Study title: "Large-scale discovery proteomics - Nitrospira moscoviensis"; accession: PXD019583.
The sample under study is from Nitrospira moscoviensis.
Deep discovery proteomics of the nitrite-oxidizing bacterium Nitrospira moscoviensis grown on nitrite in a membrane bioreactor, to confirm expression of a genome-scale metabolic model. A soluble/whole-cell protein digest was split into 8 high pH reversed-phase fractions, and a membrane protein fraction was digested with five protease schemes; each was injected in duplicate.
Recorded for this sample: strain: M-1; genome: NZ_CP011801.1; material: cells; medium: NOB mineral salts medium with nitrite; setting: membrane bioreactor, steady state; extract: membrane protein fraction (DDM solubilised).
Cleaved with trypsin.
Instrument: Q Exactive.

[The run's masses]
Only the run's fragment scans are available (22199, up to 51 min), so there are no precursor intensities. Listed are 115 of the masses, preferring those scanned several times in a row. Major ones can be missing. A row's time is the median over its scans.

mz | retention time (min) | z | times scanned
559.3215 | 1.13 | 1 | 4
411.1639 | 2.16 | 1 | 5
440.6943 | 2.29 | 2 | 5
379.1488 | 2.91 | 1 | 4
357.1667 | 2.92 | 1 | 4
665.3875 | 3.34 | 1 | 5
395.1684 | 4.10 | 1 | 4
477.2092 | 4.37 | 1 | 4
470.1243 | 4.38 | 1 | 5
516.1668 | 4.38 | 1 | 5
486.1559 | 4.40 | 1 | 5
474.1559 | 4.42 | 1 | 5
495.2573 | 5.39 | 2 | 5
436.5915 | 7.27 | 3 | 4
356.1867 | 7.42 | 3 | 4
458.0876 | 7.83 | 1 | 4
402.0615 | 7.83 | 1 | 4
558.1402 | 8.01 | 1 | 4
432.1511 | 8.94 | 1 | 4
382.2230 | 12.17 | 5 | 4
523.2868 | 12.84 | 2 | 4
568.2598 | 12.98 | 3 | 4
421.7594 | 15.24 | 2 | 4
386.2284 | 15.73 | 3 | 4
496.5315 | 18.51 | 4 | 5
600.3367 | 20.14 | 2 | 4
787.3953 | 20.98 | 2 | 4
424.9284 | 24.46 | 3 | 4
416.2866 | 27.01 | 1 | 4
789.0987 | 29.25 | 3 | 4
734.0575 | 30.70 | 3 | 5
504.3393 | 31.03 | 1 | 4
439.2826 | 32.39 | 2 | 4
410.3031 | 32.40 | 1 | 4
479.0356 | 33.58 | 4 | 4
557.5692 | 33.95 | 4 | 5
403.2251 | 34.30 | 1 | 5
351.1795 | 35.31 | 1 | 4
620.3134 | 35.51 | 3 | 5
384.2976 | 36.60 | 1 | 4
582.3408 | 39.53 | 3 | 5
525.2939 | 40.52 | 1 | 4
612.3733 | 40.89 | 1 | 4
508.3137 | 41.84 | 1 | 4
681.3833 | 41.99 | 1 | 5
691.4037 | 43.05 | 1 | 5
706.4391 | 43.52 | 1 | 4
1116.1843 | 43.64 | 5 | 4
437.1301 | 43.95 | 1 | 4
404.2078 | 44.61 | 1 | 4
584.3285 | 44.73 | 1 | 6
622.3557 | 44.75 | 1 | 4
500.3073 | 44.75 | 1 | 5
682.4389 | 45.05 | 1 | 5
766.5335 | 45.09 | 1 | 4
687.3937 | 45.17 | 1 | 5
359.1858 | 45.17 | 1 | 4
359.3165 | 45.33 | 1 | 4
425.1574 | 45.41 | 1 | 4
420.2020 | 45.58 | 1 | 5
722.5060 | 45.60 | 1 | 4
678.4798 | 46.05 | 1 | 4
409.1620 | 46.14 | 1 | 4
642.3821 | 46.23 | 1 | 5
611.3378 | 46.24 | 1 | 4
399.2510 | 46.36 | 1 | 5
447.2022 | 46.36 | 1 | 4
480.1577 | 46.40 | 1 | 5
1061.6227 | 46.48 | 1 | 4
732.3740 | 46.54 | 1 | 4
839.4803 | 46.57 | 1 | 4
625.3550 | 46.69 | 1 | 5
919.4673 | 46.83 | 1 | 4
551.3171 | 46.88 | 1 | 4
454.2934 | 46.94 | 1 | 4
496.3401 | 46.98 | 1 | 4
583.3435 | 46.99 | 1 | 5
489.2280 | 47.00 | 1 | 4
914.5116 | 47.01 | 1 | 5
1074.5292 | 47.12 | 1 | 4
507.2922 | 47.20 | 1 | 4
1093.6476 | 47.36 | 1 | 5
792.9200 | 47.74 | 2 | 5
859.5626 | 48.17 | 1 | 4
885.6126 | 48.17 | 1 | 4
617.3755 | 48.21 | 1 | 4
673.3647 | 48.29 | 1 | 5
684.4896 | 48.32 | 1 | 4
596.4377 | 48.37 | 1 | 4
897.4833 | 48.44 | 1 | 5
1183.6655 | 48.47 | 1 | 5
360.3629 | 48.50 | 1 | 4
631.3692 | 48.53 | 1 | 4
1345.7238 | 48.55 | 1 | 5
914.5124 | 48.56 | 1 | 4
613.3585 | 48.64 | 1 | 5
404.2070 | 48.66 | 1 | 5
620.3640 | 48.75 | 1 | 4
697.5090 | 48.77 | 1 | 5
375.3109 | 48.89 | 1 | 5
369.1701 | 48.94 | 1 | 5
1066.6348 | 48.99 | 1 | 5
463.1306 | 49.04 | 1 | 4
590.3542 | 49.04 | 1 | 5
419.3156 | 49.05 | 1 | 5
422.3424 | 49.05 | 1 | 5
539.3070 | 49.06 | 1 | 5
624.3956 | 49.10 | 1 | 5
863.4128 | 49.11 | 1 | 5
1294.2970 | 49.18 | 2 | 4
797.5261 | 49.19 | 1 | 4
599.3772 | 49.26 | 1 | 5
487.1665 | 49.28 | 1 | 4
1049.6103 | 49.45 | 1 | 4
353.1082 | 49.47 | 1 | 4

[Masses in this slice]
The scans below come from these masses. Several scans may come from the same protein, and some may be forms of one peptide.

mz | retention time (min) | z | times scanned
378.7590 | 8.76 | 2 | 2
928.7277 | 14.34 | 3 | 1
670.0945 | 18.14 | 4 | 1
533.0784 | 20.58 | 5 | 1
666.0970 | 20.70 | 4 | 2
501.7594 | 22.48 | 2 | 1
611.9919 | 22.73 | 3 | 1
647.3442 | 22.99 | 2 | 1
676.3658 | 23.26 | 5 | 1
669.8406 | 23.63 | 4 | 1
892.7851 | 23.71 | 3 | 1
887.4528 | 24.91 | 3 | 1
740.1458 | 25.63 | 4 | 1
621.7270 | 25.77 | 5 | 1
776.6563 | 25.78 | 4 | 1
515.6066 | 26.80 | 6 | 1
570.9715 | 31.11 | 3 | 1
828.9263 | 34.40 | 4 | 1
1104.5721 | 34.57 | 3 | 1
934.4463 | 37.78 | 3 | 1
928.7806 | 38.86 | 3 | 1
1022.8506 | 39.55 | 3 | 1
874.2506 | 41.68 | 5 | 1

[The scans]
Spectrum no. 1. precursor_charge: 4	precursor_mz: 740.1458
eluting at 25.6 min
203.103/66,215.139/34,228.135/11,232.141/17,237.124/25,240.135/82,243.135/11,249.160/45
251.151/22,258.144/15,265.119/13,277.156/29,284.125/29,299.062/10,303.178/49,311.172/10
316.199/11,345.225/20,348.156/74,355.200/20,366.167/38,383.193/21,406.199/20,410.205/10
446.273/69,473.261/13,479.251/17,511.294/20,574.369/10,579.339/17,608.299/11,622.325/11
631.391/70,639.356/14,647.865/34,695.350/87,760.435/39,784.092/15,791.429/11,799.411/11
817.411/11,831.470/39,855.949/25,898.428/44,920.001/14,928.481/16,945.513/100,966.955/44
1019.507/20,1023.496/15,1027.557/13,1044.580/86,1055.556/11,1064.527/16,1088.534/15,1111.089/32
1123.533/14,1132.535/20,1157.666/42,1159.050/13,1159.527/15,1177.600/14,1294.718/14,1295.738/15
Candidate peptides:
  TTYLEKPADVKETWHLVNAEGKTLGR isolated at M+1 (99%)
Peaks accounted for: 203.103 [b2], 215.139 [TL internal], 232.141 [y2], 237.124 [TY-28 internal], 240.135 [EK-18 internal], 243.135 [LE internal], 249.160 [YL-28 internal], 251.151 [HL internal], 258.144 [EK internal], 265.119 [TY internal], 277.156 [YL internal], 284.125 [PAD internal], 316.199 [y6^2+], 345.225 [y3], 348.156 [b3-18], 355.200 [EKP internal], 366.167 [b3], 383.193 [PADV internal], 406.199 [YLE internal], 446.273 [y4], 473.261 [y9^2+], 479.251 [b4], 574.369 [y5], 579.339 [y11^2+], 608.299 [b5], 631.391 [y6], 639.356 [y12-17^2+], 647.865 [y12^2+], 760.435 [y7], 791.429 [y14^2+], 831.470 [y8], 855.949 [y15^2+], 920.001 [y16^2+], 928.481 [y9-17], 945.513 [y9], 1019.507 [b9], 1027.557 [y10-17], 1044.580 [y10], 1111.089 [y20^2+], 1157.666 [y11], 1294.718 [y12]

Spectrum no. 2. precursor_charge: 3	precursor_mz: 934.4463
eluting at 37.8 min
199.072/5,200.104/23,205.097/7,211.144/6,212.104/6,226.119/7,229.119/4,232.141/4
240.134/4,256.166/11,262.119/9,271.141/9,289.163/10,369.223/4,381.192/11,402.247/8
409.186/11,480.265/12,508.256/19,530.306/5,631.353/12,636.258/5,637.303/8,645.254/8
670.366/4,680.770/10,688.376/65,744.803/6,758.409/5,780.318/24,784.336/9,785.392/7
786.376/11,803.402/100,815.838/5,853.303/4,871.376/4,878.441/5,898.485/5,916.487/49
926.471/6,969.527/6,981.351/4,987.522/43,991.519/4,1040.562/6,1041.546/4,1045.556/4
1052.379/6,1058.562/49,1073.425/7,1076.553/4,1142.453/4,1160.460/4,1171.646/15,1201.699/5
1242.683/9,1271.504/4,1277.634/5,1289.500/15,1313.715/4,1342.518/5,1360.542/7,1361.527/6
Candidate peptides:
  GFGFVEM[Oxidation]SSDSEAQAAIAALN[Deamidated]GTQLGGR (99%)
Peaks accounted for: 200.104 [AQ internal], 205.097 [b2], 229.119 [VE internal], 232.141 [y2], 256.166 [AAI internal], 262.119 [b3], 271.141 [AQA internal], 289.163 [y3], 381.192 [a4], 402.247 [y4], 409.186 [b4], 480.265 [a5], 508.256 [b5], 530.306 [y5], 631.353 [y6], 637.303 [b6], 670.366 [y7-18], 688.376 [y7], 784.336 [b7], 785.392 [y8-18], 786.376 [y8-17], 803.402 [y8], 871.376 [b8], 916.487 [y9], 987.522 [y10], 1058.562 [y11], 1073.425 [b10], 1142.453 [b11-18], 1160.460 [b11], 1171.646 [y12], 1242.683 [y13], 1289.500 [b12], 1313.715 [y14], 1342.518 [b13-18], 1360.542 [b13]

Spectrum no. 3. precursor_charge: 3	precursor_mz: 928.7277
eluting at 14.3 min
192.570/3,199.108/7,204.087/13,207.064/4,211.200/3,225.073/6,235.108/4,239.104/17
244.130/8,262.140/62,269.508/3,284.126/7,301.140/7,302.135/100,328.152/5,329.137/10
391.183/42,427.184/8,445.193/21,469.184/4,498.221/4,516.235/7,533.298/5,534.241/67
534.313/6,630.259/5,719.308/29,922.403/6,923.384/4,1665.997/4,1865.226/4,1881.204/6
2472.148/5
Candidate peptides: unknown

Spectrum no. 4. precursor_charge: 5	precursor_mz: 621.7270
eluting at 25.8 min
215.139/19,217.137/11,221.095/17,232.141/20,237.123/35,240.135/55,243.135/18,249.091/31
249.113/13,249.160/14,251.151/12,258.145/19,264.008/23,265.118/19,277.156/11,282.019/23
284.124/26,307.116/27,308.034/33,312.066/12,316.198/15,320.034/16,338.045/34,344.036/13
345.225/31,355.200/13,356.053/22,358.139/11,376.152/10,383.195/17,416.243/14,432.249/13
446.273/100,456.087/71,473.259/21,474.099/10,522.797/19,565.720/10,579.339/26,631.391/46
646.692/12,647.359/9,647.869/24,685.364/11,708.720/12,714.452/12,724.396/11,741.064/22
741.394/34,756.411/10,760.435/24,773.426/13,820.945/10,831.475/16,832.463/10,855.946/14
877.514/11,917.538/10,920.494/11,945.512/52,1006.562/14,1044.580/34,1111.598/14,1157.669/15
Candidate peptides:
  M[Oxidation]TTYLEKPADVKETWHLVNAEGKTLGR isolated at M+1 (99%)
Peaks accounted for: 215.139 [TL internal], 221.095 [a2], 232.141 [y2], 237.123 [TY-28 internal], 240.135 [EK-18 internal], 243.135 [LE internal], 249.091 [b2], 249.160 [YL-28 internal], 251.151 [HL internal], 258.145 [EK internal], 265.118 [TY internal], 277.156 [YL internal], 284.124 [PAD internal], 316.198 [y6^2+], 345.225 [y3], 355.200 [EKP internal], 383.195 [PADV internal], 416.243 [y8^2+], 432.249 [y12^3+], 446.273 [y4], 473.259 [y9^2+], 522.797 [y10^2+], 579.339 [y11^2+], 631.391 [y6], 646.692 [y17^3+], 647.869 [y12^2+], 708.720 [y19^3+], 741.064 [y20^3+], 741.394 [y20^3+ iso1], 760.435 [y7], 831.475 [y8], 855.946 [y15^2+], 945.512 [y9], 1044.580 [y10], 1157.669 [y11]

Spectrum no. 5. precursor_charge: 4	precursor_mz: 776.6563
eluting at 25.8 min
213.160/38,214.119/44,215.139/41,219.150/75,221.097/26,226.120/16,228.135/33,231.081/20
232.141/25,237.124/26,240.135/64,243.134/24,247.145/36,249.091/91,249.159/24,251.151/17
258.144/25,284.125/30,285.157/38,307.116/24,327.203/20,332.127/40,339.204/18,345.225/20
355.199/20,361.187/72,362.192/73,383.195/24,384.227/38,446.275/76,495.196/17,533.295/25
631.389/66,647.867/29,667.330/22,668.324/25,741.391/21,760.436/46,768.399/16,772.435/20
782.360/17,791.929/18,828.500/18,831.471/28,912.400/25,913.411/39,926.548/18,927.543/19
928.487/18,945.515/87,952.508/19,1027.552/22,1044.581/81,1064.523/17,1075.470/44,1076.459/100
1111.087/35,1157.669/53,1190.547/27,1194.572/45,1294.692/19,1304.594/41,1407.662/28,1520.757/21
Candidate peptides:
  M[Oxidation]TTYLEKPADVKETWHLVNAEGKTLGR (90%)
Peaks accounted for: 221.097 [a2], 231.081 [b2-18], 232.141 [y2], 249.091 [b2], 284.125 [PAD internal], 285.157 [VNA internal], 327.203 [LVN internal], 332.127 [b3-18], 345.225 [y3], 355.199 [EKP internal], 383.195 [PADV internal], 446.275 [y4], 495.196 [b4-18], 631.389 [y6], 647.867 [y12^2+], 760.436 [y7], 831.471 [y8], 928.487 [y9-17], 945.515 [y9], 952.508 [y25^3+], 1027.552 [y10-17], 1044.581 [y10], 1111.087 [y20^2+], 1157.669 [y11]

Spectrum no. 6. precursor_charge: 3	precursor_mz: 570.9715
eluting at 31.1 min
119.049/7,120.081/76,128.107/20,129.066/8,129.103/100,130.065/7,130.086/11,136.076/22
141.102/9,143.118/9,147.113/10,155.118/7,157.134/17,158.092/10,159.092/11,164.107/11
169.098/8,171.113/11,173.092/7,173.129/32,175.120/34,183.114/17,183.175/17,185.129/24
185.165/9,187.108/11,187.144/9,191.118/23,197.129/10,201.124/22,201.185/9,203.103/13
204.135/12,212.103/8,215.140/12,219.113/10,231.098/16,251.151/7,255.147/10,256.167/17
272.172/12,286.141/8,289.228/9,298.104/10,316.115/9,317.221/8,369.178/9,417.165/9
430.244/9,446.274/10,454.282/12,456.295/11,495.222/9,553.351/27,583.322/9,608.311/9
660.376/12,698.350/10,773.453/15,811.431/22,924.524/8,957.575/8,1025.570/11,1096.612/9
Candidate peptides:
  VTEADVATILDEHIGK (99%)
Peaks accounted for: 129.103 [y1-18], 130.086 [y1-17], 147.113 [y1], 173.129 [a2], 183.114 [b2-18], 187.108 [y2-17], 201.124 [b2], 204.135 [y2], 286.141 [ADV internal], 298.104 [EAD-18 internal], 316.115 [EAD internal], 317.221 [y3], 417.165 [TEAD internal], 454.282 [y4], 495.222 [LDEH internal], 583.322 [y5], 698.350 [y6], 811.431 [y7], 924.524 [y8], 1025.570 [y9], 1096.612 [y10]

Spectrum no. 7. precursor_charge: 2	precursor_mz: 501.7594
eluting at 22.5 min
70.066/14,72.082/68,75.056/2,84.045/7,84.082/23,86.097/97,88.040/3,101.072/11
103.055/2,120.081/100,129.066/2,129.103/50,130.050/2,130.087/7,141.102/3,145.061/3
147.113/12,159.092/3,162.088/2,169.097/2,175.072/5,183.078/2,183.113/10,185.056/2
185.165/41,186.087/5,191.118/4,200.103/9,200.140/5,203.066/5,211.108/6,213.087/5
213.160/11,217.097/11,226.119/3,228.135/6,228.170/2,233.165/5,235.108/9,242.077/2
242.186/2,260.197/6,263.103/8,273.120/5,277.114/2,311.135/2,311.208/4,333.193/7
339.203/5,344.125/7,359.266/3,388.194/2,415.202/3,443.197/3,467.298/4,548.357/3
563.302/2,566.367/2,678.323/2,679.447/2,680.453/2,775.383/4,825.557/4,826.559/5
Candidate peptides:
  LNPDMVWK (99%)
Peaks accounted for: 70.066 [imm(P)], 72.082 [imm(V)], 84.082 [imm(K-17)], 86.097 [imm(L/I)], 88.040 [imm(D)], 129.103 [y1-18], 130.087 [y1-17], 147.113 [y1], 159.092 [imm(W)], 200.140 [a2], 211.108 [b2-17], 228.135 [b2], 333.193 [y2], 388.194 [y6^2+], 443.197 [PDMV internal], 563.302 [y4], 678.323 [y5], 775.383 [y6]

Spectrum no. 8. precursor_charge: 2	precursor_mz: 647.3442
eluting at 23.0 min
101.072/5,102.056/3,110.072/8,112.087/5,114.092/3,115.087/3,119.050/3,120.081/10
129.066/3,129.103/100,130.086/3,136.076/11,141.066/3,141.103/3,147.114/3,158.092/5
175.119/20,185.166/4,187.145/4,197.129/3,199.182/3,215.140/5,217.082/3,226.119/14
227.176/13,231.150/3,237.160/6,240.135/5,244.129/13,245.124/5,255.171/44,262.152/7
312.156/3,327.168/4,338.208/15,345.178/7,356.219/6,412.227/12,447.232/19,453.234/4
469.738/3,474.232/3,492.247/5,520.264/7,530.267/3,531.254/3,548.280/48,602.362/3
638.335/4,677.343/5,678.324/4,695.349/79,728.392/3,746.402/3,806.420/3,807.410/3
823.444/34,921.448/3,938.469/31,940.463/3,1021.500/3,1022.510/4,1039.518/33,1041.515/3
Candidate peptides:
  [Formyl]-IITDKFTGQSR (85%)
Peaks accounted for: 101.072 [imm(Q)], 112.087 [imm(R-17)], 114.092 [a1], 120.081 [imm(F)], 158.092 [y1-17], 175.119 [y1], 187.145 [IT-28 internal], 197.129 [IT-18 internal], 215.140 [IT internal], 217.082 [TD internal], 227.176 [a2], 237.160 [b2-18], 244.129 [DK internal], 245.124 [y2-17], 255.171 [b2], 262.152 [y2], 327.168 [TDK-18 internal], 338.208 [b3-18], 345.178 [TDK internal], 356.219 [b3], 412.227 [y7^2+], 447.232 [y4], 453.234 [b4-18], 469.738 [y8^2+], 492.247 [TDKF internal], 520.264 [y9^2+], 530.267 [y5-18], 531.254 [y5-17], 548.280 [y5], 638.335 [precursor-18^2+], 677.343 [y6-18], 678.324 [y6-17], 695.349 [y6], 806.420 [y7-17], 823.444 [y7], 921.448 [y8-17], 938.469 [y8], 1021.500 [y9-18], 1039.518 [y9]

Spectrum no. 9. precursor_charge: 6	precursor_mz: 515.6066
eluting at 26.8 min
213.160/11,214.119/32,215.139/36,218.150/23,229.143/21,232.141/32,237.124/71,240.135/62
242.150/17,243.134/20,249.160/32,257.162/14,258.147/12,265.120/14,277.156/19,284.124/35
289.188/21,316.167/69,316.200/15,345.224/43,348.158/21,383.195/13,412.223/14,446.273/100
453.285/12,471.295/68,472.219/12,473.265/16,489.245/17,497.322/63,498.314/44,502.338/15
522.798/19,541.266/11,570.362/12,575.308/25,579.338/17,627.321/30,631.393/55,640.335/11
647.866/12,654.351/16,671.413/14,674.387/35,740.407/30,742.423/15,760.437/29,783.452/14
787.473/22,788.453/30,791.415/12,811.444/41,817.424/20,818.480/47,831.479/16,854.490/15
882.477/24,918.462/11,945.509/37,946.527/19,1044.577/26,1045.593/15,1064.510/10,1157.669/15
Candidate peptides:
  MTTYLEKPADVKETWHLVNAEGKTLGR isolated at M+1 (90%)
Peaks accounted for: 232.141 [y2], 284.124 [PAD internal], 316.200 [y6^2+], 345.224 [y3], 383.195 [PADV internal], 412.223 [KPAD internal], 446.273 [y4], 473.265 [y9^2+], 522.798 [y10^2+], 579.338 [y11^2+], 631.393 [y6], 640.335 [PADVKE internal], 647.866 [y12^2+], 742.423 [y7-18], 760.437 [y7], 831.479 [y8], 945.509 [y9], 1044.577 [y10], 1157.669 [y11]

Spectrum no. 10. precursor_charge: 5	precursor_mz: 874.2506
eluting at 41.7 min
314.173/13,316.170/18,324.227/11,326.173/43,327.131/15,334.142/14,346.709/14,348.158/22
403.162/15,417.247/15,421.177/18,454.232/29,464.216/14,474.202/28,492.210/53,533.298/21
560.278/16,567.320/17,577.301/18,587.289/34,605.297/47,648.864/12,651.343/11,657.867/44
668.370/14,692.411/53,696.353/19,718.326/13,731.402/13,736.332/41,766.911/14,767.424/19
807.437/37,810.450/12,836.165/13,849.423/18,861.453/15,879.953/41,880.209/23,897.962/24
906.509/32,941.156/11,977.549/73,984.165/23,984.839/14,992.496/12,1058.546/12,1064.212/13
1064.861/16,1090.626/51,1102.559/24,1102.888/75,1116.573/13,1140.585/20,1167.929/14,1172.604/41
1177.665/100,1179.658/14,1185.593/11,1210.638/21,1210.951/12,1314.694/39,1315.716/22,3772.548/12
Candidate peptides:
  SGFEALMLPLDQLELLQREAEADFDAFHSIAVDFKIER isolated at M+3 (85%)
Peaks accounted for: 314.173 [EAL internal], 316.170 [ALM internal], 324.227 [LPL internal], 326.173 [PLD internal], 334.142 [GFE internal], 346.709 [y5^2+], 348.158 [FEA internal], 403.162 [b4-18], 417.247 [y3], 421.177 [b4], 454.232 [PLDQ internal], 464.216 [a5], 474.202 [b5-18], 492.210 [b5], 567.320 [PLDQL internal], 577.301 [a6], 587.289 [b6-18], 605.297 [b6], 648.864 [y11-18^2+], 657.867 [y11^2+], 692.411 [y5], 718.326 [b7-18], 731.402 [y12^2+], 736.332 [b7], 766.911 [y13^2+], 807.437 [y6], 849.423 [b8], 897.962 [y15^2+], 906.509 [y7], 977.549 [y8], 1064.212 [y27^3+], 1090.626 [y9], 1102.559 [y28^3+], 1102.888 [y28^3+ iso1], 1172.604 [y30^3+], 1177.665 [y10]

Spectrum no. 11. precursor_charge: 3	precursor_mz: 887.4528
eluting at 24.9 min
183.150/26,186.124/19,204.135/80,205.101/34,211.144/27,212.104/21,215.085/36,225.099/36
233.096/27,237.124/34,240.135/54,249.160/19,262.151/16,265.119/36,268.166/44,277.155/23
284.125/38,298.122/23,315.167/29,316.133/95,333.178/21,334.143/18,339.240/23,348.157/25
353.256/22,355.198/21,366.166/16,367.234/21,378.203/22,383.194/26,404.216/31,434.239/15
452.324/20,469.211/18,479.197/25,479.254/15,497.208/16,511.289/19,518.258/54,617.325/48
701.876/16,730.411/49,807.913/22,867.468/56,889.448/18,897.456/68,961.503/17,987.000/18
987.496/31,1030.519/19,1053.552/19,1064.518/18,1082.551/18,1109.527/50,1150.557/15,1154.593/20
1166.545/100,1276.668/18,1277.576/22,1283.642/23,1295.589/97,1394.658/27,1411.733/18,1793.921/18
Candidate peptides:
  MTTYLEKPADVKETWHLVNAEGK (99%)
Peaks accounted for: 186.124 [y2-18], 204.135 [y2], 205.101 [a2], 215.085 [b2-18], 233.096 [b2], 237.124 [TY-28 internal], 249.160 [YL-28 internal], 265.119 [TY internal], 277.155 [YL internal], 284.125 [PAD internal], 315.167 [y3-18], 316.133 [b3-18], 333.178 [y3], 334.143 [b3], 348.157 [TTY-18 internal], 355.198 [EKP internal], 366.166 [TTY internal], 378.203 [TYL internal], 383.194 [PADV internal], 404.216 [y4], 434.239 [y8^2+], 469.211 [a4], 479.197 [b4-18], 479.254 [TTYL internal], 497.208 [b4], 511.289 [PADVK internal], 518.258 [y5], 617.325 [y6], 730.411 [y7], 867.468 [y8], 961.503 [y17^2+], 1053.552 [y9], 1150.557 [b10], 1154.593 [y10], 1283.642 [y11], 1411.733 [y12], 1793.921 [y16]

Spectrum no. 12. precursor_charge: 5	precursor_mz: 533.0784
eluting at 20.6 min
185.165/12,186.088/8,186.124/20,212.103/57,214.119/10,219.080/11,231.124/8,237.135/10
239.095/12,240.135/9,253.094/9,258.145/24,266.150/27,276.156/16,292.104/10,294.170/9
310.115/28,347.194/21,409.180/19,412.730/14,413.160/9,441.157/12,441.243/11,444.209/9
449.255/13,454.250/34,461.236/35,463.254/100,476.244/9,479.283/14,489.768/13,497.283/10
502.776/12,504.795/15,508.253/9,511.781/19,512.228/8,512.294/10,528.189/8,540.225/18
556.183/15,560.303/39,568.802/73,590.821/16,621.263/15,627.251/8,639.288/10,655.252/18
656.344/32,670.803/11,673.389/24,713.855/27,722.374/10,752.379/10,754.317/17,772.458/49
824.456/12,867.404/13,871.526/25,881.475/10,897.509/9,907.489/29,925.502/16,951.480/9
Candidate peptides:
  GKHRPTFTPNVDMGDHVVIVNAEK (99%)
Peaks accounted for: 186.088 [NA internal], 186.124 [b2], 212.103 [PN internal], 214.119 [NV internal], 231.124 [y4^2+], 237.135 [HV internal], 253.094 [DH internal], 258.145 [y2-18], 276.156 [y2], 294.170 [HR internal], 310.115 [GDH internal], 347.194 [y3], 412.730 [b7^2+], 441.157 [MGDH internal], 444.209 [y4-17], 454.250 [b8-18^2+], 461.236 [y4], 463.254 [b8^2+], 476.244 [y13^3+], 479.283 [b4], 502.776 [b9-18^2+], 504.795 [y9^2+], 511.781 [b9^2+], 560.303 [y5], 568.802 [b10^2+], 590.821 [y11^2+], 656.344 [y12^2+], 673.389 [y6], 713.855 [y13^2+], 772.458 [y7], 824.456 [b7], 871.526 [y8], 897.509 [a8], 907.489 [b8-18], 925.502 [b8]

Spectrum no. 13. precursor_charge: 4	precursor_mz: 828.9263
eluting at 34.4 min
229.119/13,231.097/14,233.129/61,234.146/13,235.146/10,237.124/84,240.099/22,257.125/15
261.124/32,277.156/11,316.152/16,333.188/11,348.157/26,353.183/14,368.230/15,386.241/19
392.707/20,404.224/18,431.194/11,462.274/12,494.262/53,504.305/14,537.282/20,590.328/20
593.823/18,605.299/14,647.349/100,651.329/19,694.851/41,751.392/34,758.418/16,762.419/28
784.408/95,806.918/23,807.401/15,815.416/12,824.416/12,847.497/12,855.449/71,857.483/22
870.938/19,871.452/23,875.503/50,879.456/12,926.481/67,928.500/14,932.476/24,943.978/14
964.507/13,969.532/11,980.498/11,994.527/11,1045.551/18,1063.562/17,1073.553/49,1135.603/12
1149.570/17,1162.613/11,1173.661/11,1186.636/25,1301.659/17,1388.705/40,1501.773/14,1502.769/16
Candidate peptides:
  GSKIYVGGLPYSTTEQQLSDLFAAHGSVASAR isolated at M+2 (99%)
Peaks accounted for: 229.119 [DL internal], 231.097 [TE internal], 233.129 [PY-28 internal], 257.125 [QQ internal], 261.124 [PY internal], 277.156 [IY internal], 316.152 [LSD internal], 333.188 [y3], 348.157 [PYS internal], 368.230 [b4-18], 386.241 [b4], 392.707 [y8^2+], 404.224 [y4], 537.282 [y11^2+], 590.328 [y6], 593.823 [y12^2+], 647.349 [y7], 651.329 [y13^2+], 694.851 [y14^2+], 751.392 [y15^2+], 762.419 [b8], 784.408 [y8], 806.918 [y16-17^2+], 815.416 [y16^2+], 855.449 [y9], 857.483 [b9-18], 870.938 [y17-17^2+], 875.503 [b9], 879.456 [y17^2+], 926.481 [y10], 943.978 [y18^2+], 1073.553 [y11], 1135.603 [b11], 1186.636 [y12], 1301.659 [y13], 1388.705 [y14], 1501.773 [y15], 1502.769 [y15 iso1]

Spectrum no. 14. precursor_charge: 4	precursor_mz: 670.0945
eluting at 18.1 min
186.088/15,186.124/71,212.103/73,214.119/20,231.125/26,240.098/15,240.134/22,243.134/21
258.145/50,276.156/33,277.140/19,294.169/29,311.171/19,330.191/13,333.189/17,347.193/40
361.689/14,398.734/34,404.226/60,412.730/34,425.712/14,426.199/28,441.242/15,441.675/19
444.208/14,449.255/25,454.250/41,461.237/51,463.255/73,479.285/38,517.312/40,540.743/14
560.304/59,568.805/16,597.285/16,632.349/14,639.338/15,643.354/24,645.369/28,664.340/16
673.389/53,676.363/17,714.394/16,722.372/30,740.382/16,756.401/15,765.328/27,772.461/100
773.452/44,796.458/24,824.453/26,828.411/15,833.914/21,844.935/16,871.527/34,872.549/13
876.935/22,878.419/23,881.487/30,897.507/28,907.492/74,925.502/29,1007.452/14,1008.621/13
Relative to scan 12, this peptide measures about 15.99 Da heavier. Recurring here: scan 12's y2, y3, y4, y4^2+, y5, y6, y7 and y8. Shifted by that mass, divided by the ion's charge: that scan's y12^2+ to 664.340.
Candidate peptides:
  GKHRPTFTPNVDM[Oxidation]GDHVVIVNAEK (99%)
Peaks accounted for: 186.088 [NA internal], 186.124 [b2], 212.103 [PN internal], 214.119 [NV internal], 231.125 [y4^2+], 258.145 [y2-18], 276.156 [y2], 294.169 [HR internal], 311.171 [PNV internal], 330.191 [b6-18^2+], 347.193 [y3], 412.730 [b7^2+], 426.199 [PNVD internal], 444.208 [y4-17], 454.250 [b8-18^2+], 461.237 [y4], 463.255 [b8^2+], 479.285 [b4], 560.304 [y5], 568.805 [b10^2+], 664.340 [y12^2+], 673.389 [y6], 772.461 [y7], 796.458 [a7], 824.453 [b7], 828.411 [y15^2+], 844.935 [y16-64^2+], 871.527 [y8], 876.935 [y16^2+], 897.507 [a8], 907.492 [b8-18], 925.502 [b8]

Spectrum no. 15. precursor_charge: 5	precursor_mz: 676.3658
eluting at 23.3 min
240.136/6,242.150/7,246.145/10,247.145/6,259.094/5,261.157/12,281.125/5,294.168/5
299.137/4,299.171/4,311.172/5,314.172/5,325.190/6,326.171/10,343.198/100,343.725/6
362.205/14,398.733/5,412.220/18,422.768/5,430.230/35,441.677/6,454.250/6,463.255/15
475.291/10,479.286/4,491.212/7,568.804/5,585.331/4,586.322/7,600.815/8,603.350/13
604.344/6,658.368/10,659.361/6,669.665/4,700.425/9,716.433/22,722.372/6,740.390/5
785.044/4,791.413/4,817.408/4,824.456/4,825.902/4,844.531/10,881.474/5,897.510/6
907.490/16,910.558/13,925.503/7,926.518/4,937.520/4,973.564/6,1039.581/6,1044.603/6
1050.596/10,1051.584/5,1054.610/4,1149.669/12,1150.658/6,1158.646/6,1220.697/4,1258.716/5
Candidate peptides:
  GKHRPTFTPNVDM[Oxidation]GDHVVIVNAEKIQLTGGK isolated at M+3 (85%)
Peaks accounted for: 261.157 [y3], 311.172 [PNV internal], 325.190 [QLT-18 internal], 343.198 [QLT internal], 362.205 [y4], 412.220 [TPNV internal], 422.768 [y8^2+], 454.250 [b8-18^2+], 463.255 [b8^2+], 475.291 [y5], 479.286 [b4], 568.804 [b10^2+], 585.331 [y6-18], 586.322 [y6-17], 603.350 [y6], 716.433 [y7], 824.456 [b7], 844.531 [y8], 897.510 [a8], 907.490 [b8-18], 925.503 [b8], 973.564 [y9], 1044.603 [y10], 1158.646 [y11]

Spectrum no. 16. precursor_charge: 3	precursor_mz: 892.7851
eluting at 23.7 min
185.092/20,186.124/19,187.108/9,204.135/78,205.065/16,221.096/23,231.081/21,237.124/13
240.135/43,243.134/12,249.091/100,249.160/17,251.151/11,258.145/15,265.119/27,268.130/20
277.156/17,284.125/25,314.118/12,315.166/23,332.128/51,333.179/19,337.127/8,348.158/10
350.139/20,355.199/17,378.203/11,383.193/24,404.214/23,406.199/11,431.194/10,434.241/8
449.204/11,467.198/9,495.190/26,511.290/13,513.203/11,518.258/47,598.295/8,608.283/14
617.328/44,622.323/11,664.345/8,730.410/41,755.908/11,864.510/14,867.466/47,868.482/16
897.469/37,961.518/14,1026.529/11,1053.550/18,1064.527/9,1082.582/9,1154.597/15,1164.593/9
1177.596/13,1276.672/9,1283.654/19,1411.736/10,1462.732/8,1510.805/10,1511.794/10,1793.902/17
Against scan 11, this peptide measures about 16.00 Da heavier. The peaks in common include that scan's y7, y8, y8^2+, y9, y10, y11, y12 and y17^2+. Moved by the same mass: that scan's b2 to 249.091, b3 to 350.139, b4 to 513.203.
Candidate peptides:
  M[Oxidation]TTYLEKPADVKETWHLVNAEGK (99%)
Peaks accounted for: 185.092 [b2-64], 186.124 [y2-18], 187.108 [y2-17], 204.135 [y2], 221.096 [a2], 231.081 [b2-18], 237.124 [TY-28 internal], 240.135 [EK-18 internal], 243.134 [LE internal], 249.091 [b2], 249.160 [YL-28 internal], 251.151 [HL internal], 258.145 [EK internal], 265.119 [TY internal], 277.156 [YL internal], 284.125 [PAD internal], 315.166 [y3-18], 332.128 [b3-18], 333.179 [y3], 350.139 [b3], 355.199 [EKP internal], 378.203 [TYL internal], 383.193 [PADV internal], 404.214 [y4], 406.199 [YLE internal], 434.241 [y8^2+], 449.204 [b4-64], 495.190 [b4-18], 511.290 [PADVK internal], 513.203 [b4], 518.258 [y5], 608.283 [b5-18], 617.328 [y6], 730.410 [y7], 755.908 [y13^2+], 867.466 [y8], 897.469 [y16^2+], 961.518 [y17^2+], 1053.550 [y9], 1082.582 [y19^2+], 1154.597 [y10], 1283.654 [y11], 1411.736 [y12], 1510.805 [y13]

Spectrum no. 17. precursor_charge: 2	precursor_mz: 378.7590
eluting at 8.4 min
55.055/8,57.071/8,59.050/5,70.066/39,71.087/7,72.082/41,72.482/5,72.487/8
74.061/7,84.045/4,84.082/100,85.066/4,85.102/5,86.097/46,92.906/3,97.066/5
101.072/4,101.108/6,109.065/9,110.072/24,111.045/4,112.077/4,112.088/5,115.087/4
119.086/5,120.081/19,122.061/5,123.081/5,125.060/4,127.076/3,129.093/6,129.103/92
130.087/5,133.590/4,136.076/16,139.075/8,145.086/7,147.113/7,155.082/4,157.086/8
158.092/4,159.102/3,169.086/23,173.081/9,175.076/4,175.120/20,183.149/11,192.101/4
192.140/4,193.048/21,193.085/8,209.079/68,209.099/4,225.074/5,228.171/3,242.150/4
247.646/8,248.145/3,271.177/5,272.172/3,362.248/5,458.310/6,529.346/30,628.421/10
Candidate peptides:
  KVAGILR (65%)
Peaks accounted for: 72.082 [imm(V)], 84.082 [imm(K-17)], 86.097 [imm(L/I)], 101.108 [a1], 112.088 [imm(R-17)], 158.092 [y1-17], 175.120 [y1], 228.171 [b2], 242.150 [AGI internal], 271.177 [y2-17], 458.310 [y4], 529.346 [y5], 628.421 [y6]

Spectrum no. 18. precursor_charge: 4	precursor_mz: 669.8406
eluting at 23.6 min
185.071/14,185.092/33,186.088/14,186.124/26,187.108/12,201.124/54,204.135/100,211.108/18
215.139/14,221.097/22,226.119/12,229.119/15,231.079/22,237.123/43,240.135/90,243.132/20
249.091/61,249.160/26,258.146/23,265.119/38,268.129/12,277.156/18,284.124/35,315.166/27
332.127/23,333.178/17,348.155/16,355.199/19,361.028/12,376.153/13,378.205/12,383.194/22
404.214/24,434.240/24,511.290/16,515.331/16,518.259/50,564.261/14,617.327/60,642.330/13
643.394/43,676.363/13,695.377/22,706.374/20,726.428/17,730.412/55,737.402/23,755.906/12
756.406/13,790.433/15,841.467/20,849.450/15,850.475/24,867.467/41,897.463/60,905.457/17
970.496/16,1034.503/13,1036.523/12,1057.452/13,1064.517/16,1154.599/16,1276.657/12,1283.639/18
The same neutral mass as scan 16, in a different charge state and at about the same time. The peaks in common include scan 16's y6, y7, y8, y8^2+, y10, y11, y13^2+ and y16^2+.
Candidate peptides:
  M[Oxidation]TTYLEKPADVKETWHLVNAEGK (99%)
Peaks accounted for: 185.092 [b2-64], 186.088 [NA internal], 186.124 [y2-18], 187.108 [y2-17], 204.135 [y2], 221.097 [a2], 231.079 [b2-18], 237.123 [TY-28 internal], 240.135 [EK-18 internal], 249.091 [b2], 249.160 [YL-28 internal], 258.146 [EK internal], 265.119 [TY internal], 277.156 [YL internal], 284.124 [PAD internal], 315.166 [y3-18], 332.127 [b3-18], 333.178 [y3], 355.199 [EKP internal], 378.205 [TYL internal], 383.194 [PADV internal], 404.214 [y4], 434.240 [y8^2+], 511.290 [PADVK internal], 518.259 [y5], 617.327 [y6], 642.330 [y11^2+], 706.374 [y12^2+], 730.412 [y7], 755.906 [y13^2+], 756.406 [y13^2+ iso1], 867.467 [y8], 897.463 [y16^2+], 1036.523 [y9-17], 1154.599 [y10], 1283.639 [y11]

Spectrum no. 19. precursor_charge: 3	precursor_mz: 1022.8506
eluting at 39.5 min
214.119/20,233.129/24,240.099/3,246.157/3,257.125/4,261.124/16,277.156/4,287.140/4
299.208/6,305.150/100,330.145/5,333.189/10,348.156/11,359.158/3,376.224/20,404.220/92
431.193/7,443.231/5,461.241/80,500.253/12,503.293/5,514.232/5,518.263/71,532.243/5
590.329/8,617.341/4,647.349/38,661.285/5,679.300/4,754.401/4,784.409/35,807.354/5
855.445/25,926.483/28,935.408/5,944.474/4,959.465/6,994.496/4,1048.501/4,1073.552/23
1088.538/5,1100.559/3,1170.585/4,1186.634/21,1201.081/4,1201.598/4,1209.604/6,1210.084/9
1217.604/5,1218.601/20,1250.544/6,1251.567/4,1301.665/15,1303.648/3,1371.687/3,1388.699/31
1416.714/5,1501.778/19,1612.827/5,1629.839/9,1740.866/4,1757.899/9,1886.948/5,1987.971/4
Candidate peptides:
  [Formyl]-IYVGGLPYSTTEQQLSDLFAAHGSVASAR (75%)
Peaks accounted for: 214.119 [VGG internal], 233.129 [PY-28 internal], 246.157 [y2], 257.125 [QQ internal], 261.124 [PY internal], 277.156 [a2], 287.140 [b2-18], 305.150 [b2], 330.145 [PYS-18 internal], 333.189 [y3], 348.156 [PYS internal], 359.158 [TEQ internal], 376.224 [a3], 404.220 [b3], 443.231 [b4-18], 461.241 [b4], 500.253 [b5-18], 503.293 [y5], 518.263 [b5], 590.329 [y6], 647.349 [y7], 679.300 [PYSTTE internal], 784.409 [y8], 855.445 [y9], 926.483 [y10], 994.496 [y19^2+], 1073.552 [y11], 1088.538 [y21^2+], 1186.634 [y12], 1201.598 [b22-18^2+], 1210.084 [y23-17^2+], 1218.601 [y23^2+], 1301.665 [y13], 1303.648 [y25^2+], 1388.699 [y14], 1501.778 [y15], 1612.827 [y16-17], 1629.839 [y16], 1740.866 [y17-17], 1757.899 [y17], 1886.948 [y18]

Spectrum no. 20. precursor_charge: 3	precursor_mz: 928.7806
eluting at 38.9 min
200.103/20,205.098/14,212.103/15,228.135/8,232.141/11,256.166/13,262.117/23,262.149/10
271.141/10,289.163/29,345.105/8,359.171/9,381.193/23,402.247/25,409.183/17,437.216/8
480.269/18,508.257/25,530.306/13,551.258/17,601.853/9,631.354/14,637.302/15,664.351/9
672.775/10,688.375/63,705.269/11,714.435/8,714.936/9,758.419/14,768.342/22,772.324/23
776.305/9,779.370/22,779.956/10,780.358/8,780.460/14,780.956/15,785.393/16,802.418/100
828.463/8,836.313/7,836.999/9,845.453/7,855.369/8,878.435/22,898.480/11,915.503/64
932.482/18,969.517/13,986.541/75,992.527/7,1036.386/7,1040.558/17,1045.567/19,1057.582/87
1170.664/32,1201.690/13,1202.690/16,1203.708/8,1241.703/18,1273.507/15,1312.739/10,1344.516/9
Compared with scan 2, this peptide measures about 17.00 Da lighter. Recurring here: scan 2's b5, b6, y2, y3, y4, y5, y6 and y7.
Candidate peptides:
  GFGFVEMSSDSEAQAAIAALNGTQLGGR (99%)
Peaks accounted for: 200.103 [AQ internal], 205.098 [b2], 228.135 [LN internal], 232.141 [y2], 256.166 [AAI internal], 262.117 [b3], 271.141 [AQA internal], 289.163 [y3], 402.247 [y4], 508.257 [b5], 530.306 [y5], 631.354 [y6], 637.302 [b6], 688.375 [y7], 768.342 [b7], 785.393 [y8-17], 802.418 [y8], 855.369 [b8], 898.480 [y9-17], 915.503 [y9], 969.517 [y10-17], 986.541 [y10], 1040.558 [y11-17], 1057.582 [y11], 1170.664 [y12], 1241.703 [y13], 1273.507 [b12], 1312.739 [y14]

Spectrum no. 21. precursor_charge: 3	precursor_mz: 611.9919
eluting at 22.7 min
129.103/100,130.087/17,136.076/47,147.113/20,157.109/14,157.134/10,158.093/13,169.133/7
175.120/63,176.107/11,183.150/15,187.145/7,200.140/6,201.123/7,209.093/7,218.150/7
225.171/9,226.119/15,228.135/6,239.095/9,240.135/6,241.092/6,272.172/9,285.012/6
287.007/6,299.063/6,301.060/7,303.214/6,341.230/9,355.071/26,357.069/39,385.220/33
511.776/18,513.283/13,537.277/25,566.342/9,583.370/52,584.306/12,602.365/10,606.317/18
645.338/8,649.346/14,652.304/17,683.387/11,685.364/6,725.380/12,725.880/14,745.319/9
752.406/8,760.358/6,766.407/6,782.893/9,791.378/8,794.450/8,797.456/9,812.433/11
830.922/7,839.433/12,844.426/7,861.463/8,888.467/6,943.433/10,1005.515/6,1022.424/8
Candidate peptides:
  RIDQAVETLRDAYQR (99%)
Peaks accounted for: 136.076 [imm(Y)], 157.109 [y1-18], 158.093 [y1-17], 175.120 [y1], 385.220 [b3], 511.776 [y8^2+], 513.283 [b4], 537.277 [y4], 584.306 [b5], 606.317 [precursor-17^3+], 649.346 [b11^2+], 652.304 [y5], 683.387 [b6], 725.380 [y12^2+], 725.880 [y12^2+ iso1], 766.407 [b13^2+], 782.893 [y13^2+], 791.378 [y6-17], 812.433 [b7], 830.922 [y14-17^2+], 839.433 [y14^2+], 1005.515 [y8-17]

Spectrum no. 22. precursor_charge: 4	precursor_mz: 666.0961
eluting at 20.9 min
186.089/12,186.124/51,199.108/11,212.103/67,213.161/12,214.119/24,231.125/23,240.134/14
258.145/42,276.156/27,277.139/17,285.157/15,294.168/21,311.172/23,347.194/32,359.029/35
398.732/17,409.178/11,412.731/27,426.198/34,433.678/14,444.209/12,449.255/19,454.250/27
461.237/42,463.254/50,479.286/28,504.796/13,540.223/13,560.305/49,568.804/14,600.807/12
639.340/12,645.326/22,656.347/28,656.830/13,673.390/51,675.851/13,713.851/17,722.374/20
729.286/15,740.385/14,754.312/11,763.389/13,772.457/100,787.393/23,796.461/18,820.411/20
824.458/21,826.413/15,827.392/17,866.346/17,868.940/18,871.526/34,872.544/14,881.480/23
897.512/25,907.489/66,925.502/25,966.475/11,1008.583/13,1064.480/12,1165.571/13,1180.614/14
Same neutral mass as scan 12, in a different charge state and at about the same time. Shared peaks include that scan's y4^2+, y5, y6, y7, y8, y9^2+, y12^2+ and y13^2+.
Candidate peptides:
  GKHRPTFTPNVDMGDHVVIVNAEK (99%)
Peaks accounted for: 186.089 [NA internal], 186.124 [b2], 199.108 [PT internal], 212.103 [PN internal], 213.161 [VI internal], 214.119 [NV internal], 231.125 [y4^2+], 258.145 [y2-18], 276.156 [y2], 285.157 [VNA internal], 294.168 [HR internal], 311.172 [PNV internal], 347.194 [y3], 412.731 [b7^2+], 426.198 [PNVD internal], 444.209 [y4-17], 454.250 [b8-18^2+], 461.237 [y4], 463.254 [b8^2+], 479.286 [b4], 504.796 [y9^2+], 560.305 [y5], 568.804 [b10^2+], 656.347 [y12^2+], 673.390 [y6], 675.851 [b12^2+], 713.851 [y13^2+], 763.389 [y14^2+], 772.457 [y7], 796.461 [a7], 820.411 [y15^2+], 824.458 [b7], 827.392 [b15^2+], 868.940 [y16^2+], 871.526 [y8], 897.512 [a8], 907.489 [b8-18], 925.502 [b8], 1008.583 [y9]

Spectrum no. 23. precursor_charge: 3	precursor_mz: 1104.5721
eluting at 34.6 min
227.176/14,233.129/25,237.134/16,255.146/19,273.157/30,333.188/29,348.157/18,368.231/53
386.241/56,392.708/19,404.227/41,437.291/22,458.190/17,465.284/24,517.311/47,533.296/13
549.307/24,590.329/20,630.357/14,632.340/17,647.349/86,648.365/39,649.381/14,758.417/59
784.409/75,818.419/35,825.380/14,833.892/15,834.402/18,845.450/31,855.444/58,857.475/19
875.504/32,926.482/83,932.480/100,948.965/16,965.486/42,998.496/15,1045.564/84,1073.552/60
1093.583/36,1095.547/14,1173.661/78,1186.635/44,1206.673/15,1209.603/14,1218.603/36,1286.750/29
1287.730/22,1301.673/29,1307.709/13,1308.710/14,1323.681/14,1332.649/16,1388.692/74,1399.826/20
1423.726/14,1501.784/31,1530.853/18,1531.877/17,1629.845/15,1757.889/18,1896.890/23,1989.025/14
Candidate peptides:
  GSKIYVGGLPYSTTEQQLSDLFAAHGSVASAR isolated at M+1 (99%)
Peaks accounted for: 255.146 [b3-18], 273.157 [b3], 333.188 [y3], 348.157 [PYS internal], 368.231 [b4-18], 386.241 [b4], 392.708 [y8^2+], 404.227 [y4], 549.307 [b5], 590.329 [y6], 630.357 [b6-18], 647.349 [y7], 648.365 [b6], 784.409 [y8], 855.444 [y9], 875.504 [b9], 926.482 [y10], 1073.552 [y11], 1186.635 [y12], 1209.603 [y23-18^2+], 1218.603 [y23^2+], 1301.673 [y13], 1388.692 [y14], 1501.784 [y15], 1629.845 [y16], 1757.889 [y17]

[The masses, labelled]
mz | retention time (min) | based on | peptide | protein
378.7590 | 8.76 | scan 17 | KVAGILR (uncertain) | rplM, if the peptide is right
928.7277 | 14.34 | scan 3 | unknown | -
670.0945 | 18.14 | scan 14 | GKHRPTFTPNVDM[Oxidation]GDHVVIVNAEK | rplM
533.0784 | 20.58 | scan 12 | GKHRPTFTPNVDMGDHVVIVNAEK | rplM
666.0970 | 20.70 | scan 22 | GKHRPTFTPNVDMGDHVVIVNAEK | rplM
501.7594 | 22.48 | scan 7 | LNPDMVWK | 2Fe-2S Ferredoxin (A0A0K2GBB0)
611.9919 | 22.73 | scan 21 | RIDQAVETLRDAYQR | Nuclear transport factor 2 family protein (A0A0K2GIX1)
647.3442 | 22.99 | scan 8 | [Formyl]-IITDKFTGQSR | rbpA
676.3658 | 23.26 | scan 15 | GKHRPTFTPNVDM[Oxidation]GDHVVIVNAEKIQLTGGK isolated at M+3 | rplM
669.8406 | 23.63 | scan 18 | M[Oxidation]TTYLEKPADVKETWHLVNAEGK | rplM
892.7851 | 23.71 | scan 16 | M[Oxidation]TTYLEKPADVKETWHLVNAEGK | rplM
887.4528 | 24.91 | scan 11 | MTTYLEKPADVKETWHLVNAEGK | rplM
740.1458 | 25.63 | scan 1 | TTYLEKPADVKETWHLVNAEGKTLGR isolated at M+1 | rplM
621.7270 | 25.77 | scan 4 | M[Oxidation]TTYLEKPADVKETWHLVNAEGKTLGR isolated at M+1 | rplM
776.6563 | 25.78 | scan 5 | M[Oxidation]TTYLEKPADVKETWHLVNAEGKTLGR | rplM
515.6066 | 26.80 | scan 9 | MTTYLEKPADVKETWHLVNAEGKTLGR isolated at M+1 | rplM
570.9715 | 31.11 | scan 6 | VTEADVATILDEHIGK | 2Fe-2S Ferredoxin (A0A0K2GBB0)
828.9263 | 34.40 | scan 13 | GSKIYVGGLPYSTTEQQLSDLFAAHGSVASAR isolated at M+2 | rbpA
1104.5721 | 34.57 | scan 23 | GSKIYVGGLPYSTTEQQLSDLFAAHGSVASAR isolated at M+1 | rbpA
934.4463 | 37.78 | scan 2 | GFGFVEM[Oxidation]SSDSEAQAAIAALN[Deamidated]GTQLGGR | rbpA
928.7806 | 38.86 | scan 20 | GFGFVEMSSDSEAQAAIAALNGTQLGGR | rbpA
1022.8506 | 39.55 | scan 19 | [Formyl]-IYVGGLPYSTTEQQLSDLFAAHGSVASAR (uncertain) | rbpA, if the peptide is right
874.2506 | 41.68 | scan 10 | SGFEALMLPLDQLELLQREAEADFDAFHSIAVDFKIER isolated at M+3 | Nuclear transport factor 2 family protein (A0A0K2GIX1)

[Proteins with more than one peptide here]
- Scans 1, 4, 5, 9, 11, 12, 14, 15, 16, 18 and 22: 5 peptides of Large ribosomal subunit protein uL13 (rplM, A0A0K2GC42). These scans cover residues 1-27 and 38-68 of its 142 residues. Scan 17 may belong here too.
- Scans 2, 8, 13, 20 and 23: 3 peptides of Putative RNA-binding protein RbpA (rbpA, A0A0K2GGK5). These scans cover residues 2-72 of its 99 residues. Scan 19 may belong here too.
- Scans 6 and 7: 2 peptides of 2Fe-2S Ferredoxin (NITMOv2_1739, A0A0K2GBB0). These scans cover residues 79-94 and 101-108 of its 108 residues.
- Scans 10 and 21: 2 peptides of Nuclear transport factor 2 family protein (NITMOv2_4187, A0A0K2GIX1). These scans cover residues 44-58 and 62-99 of its 172 residues.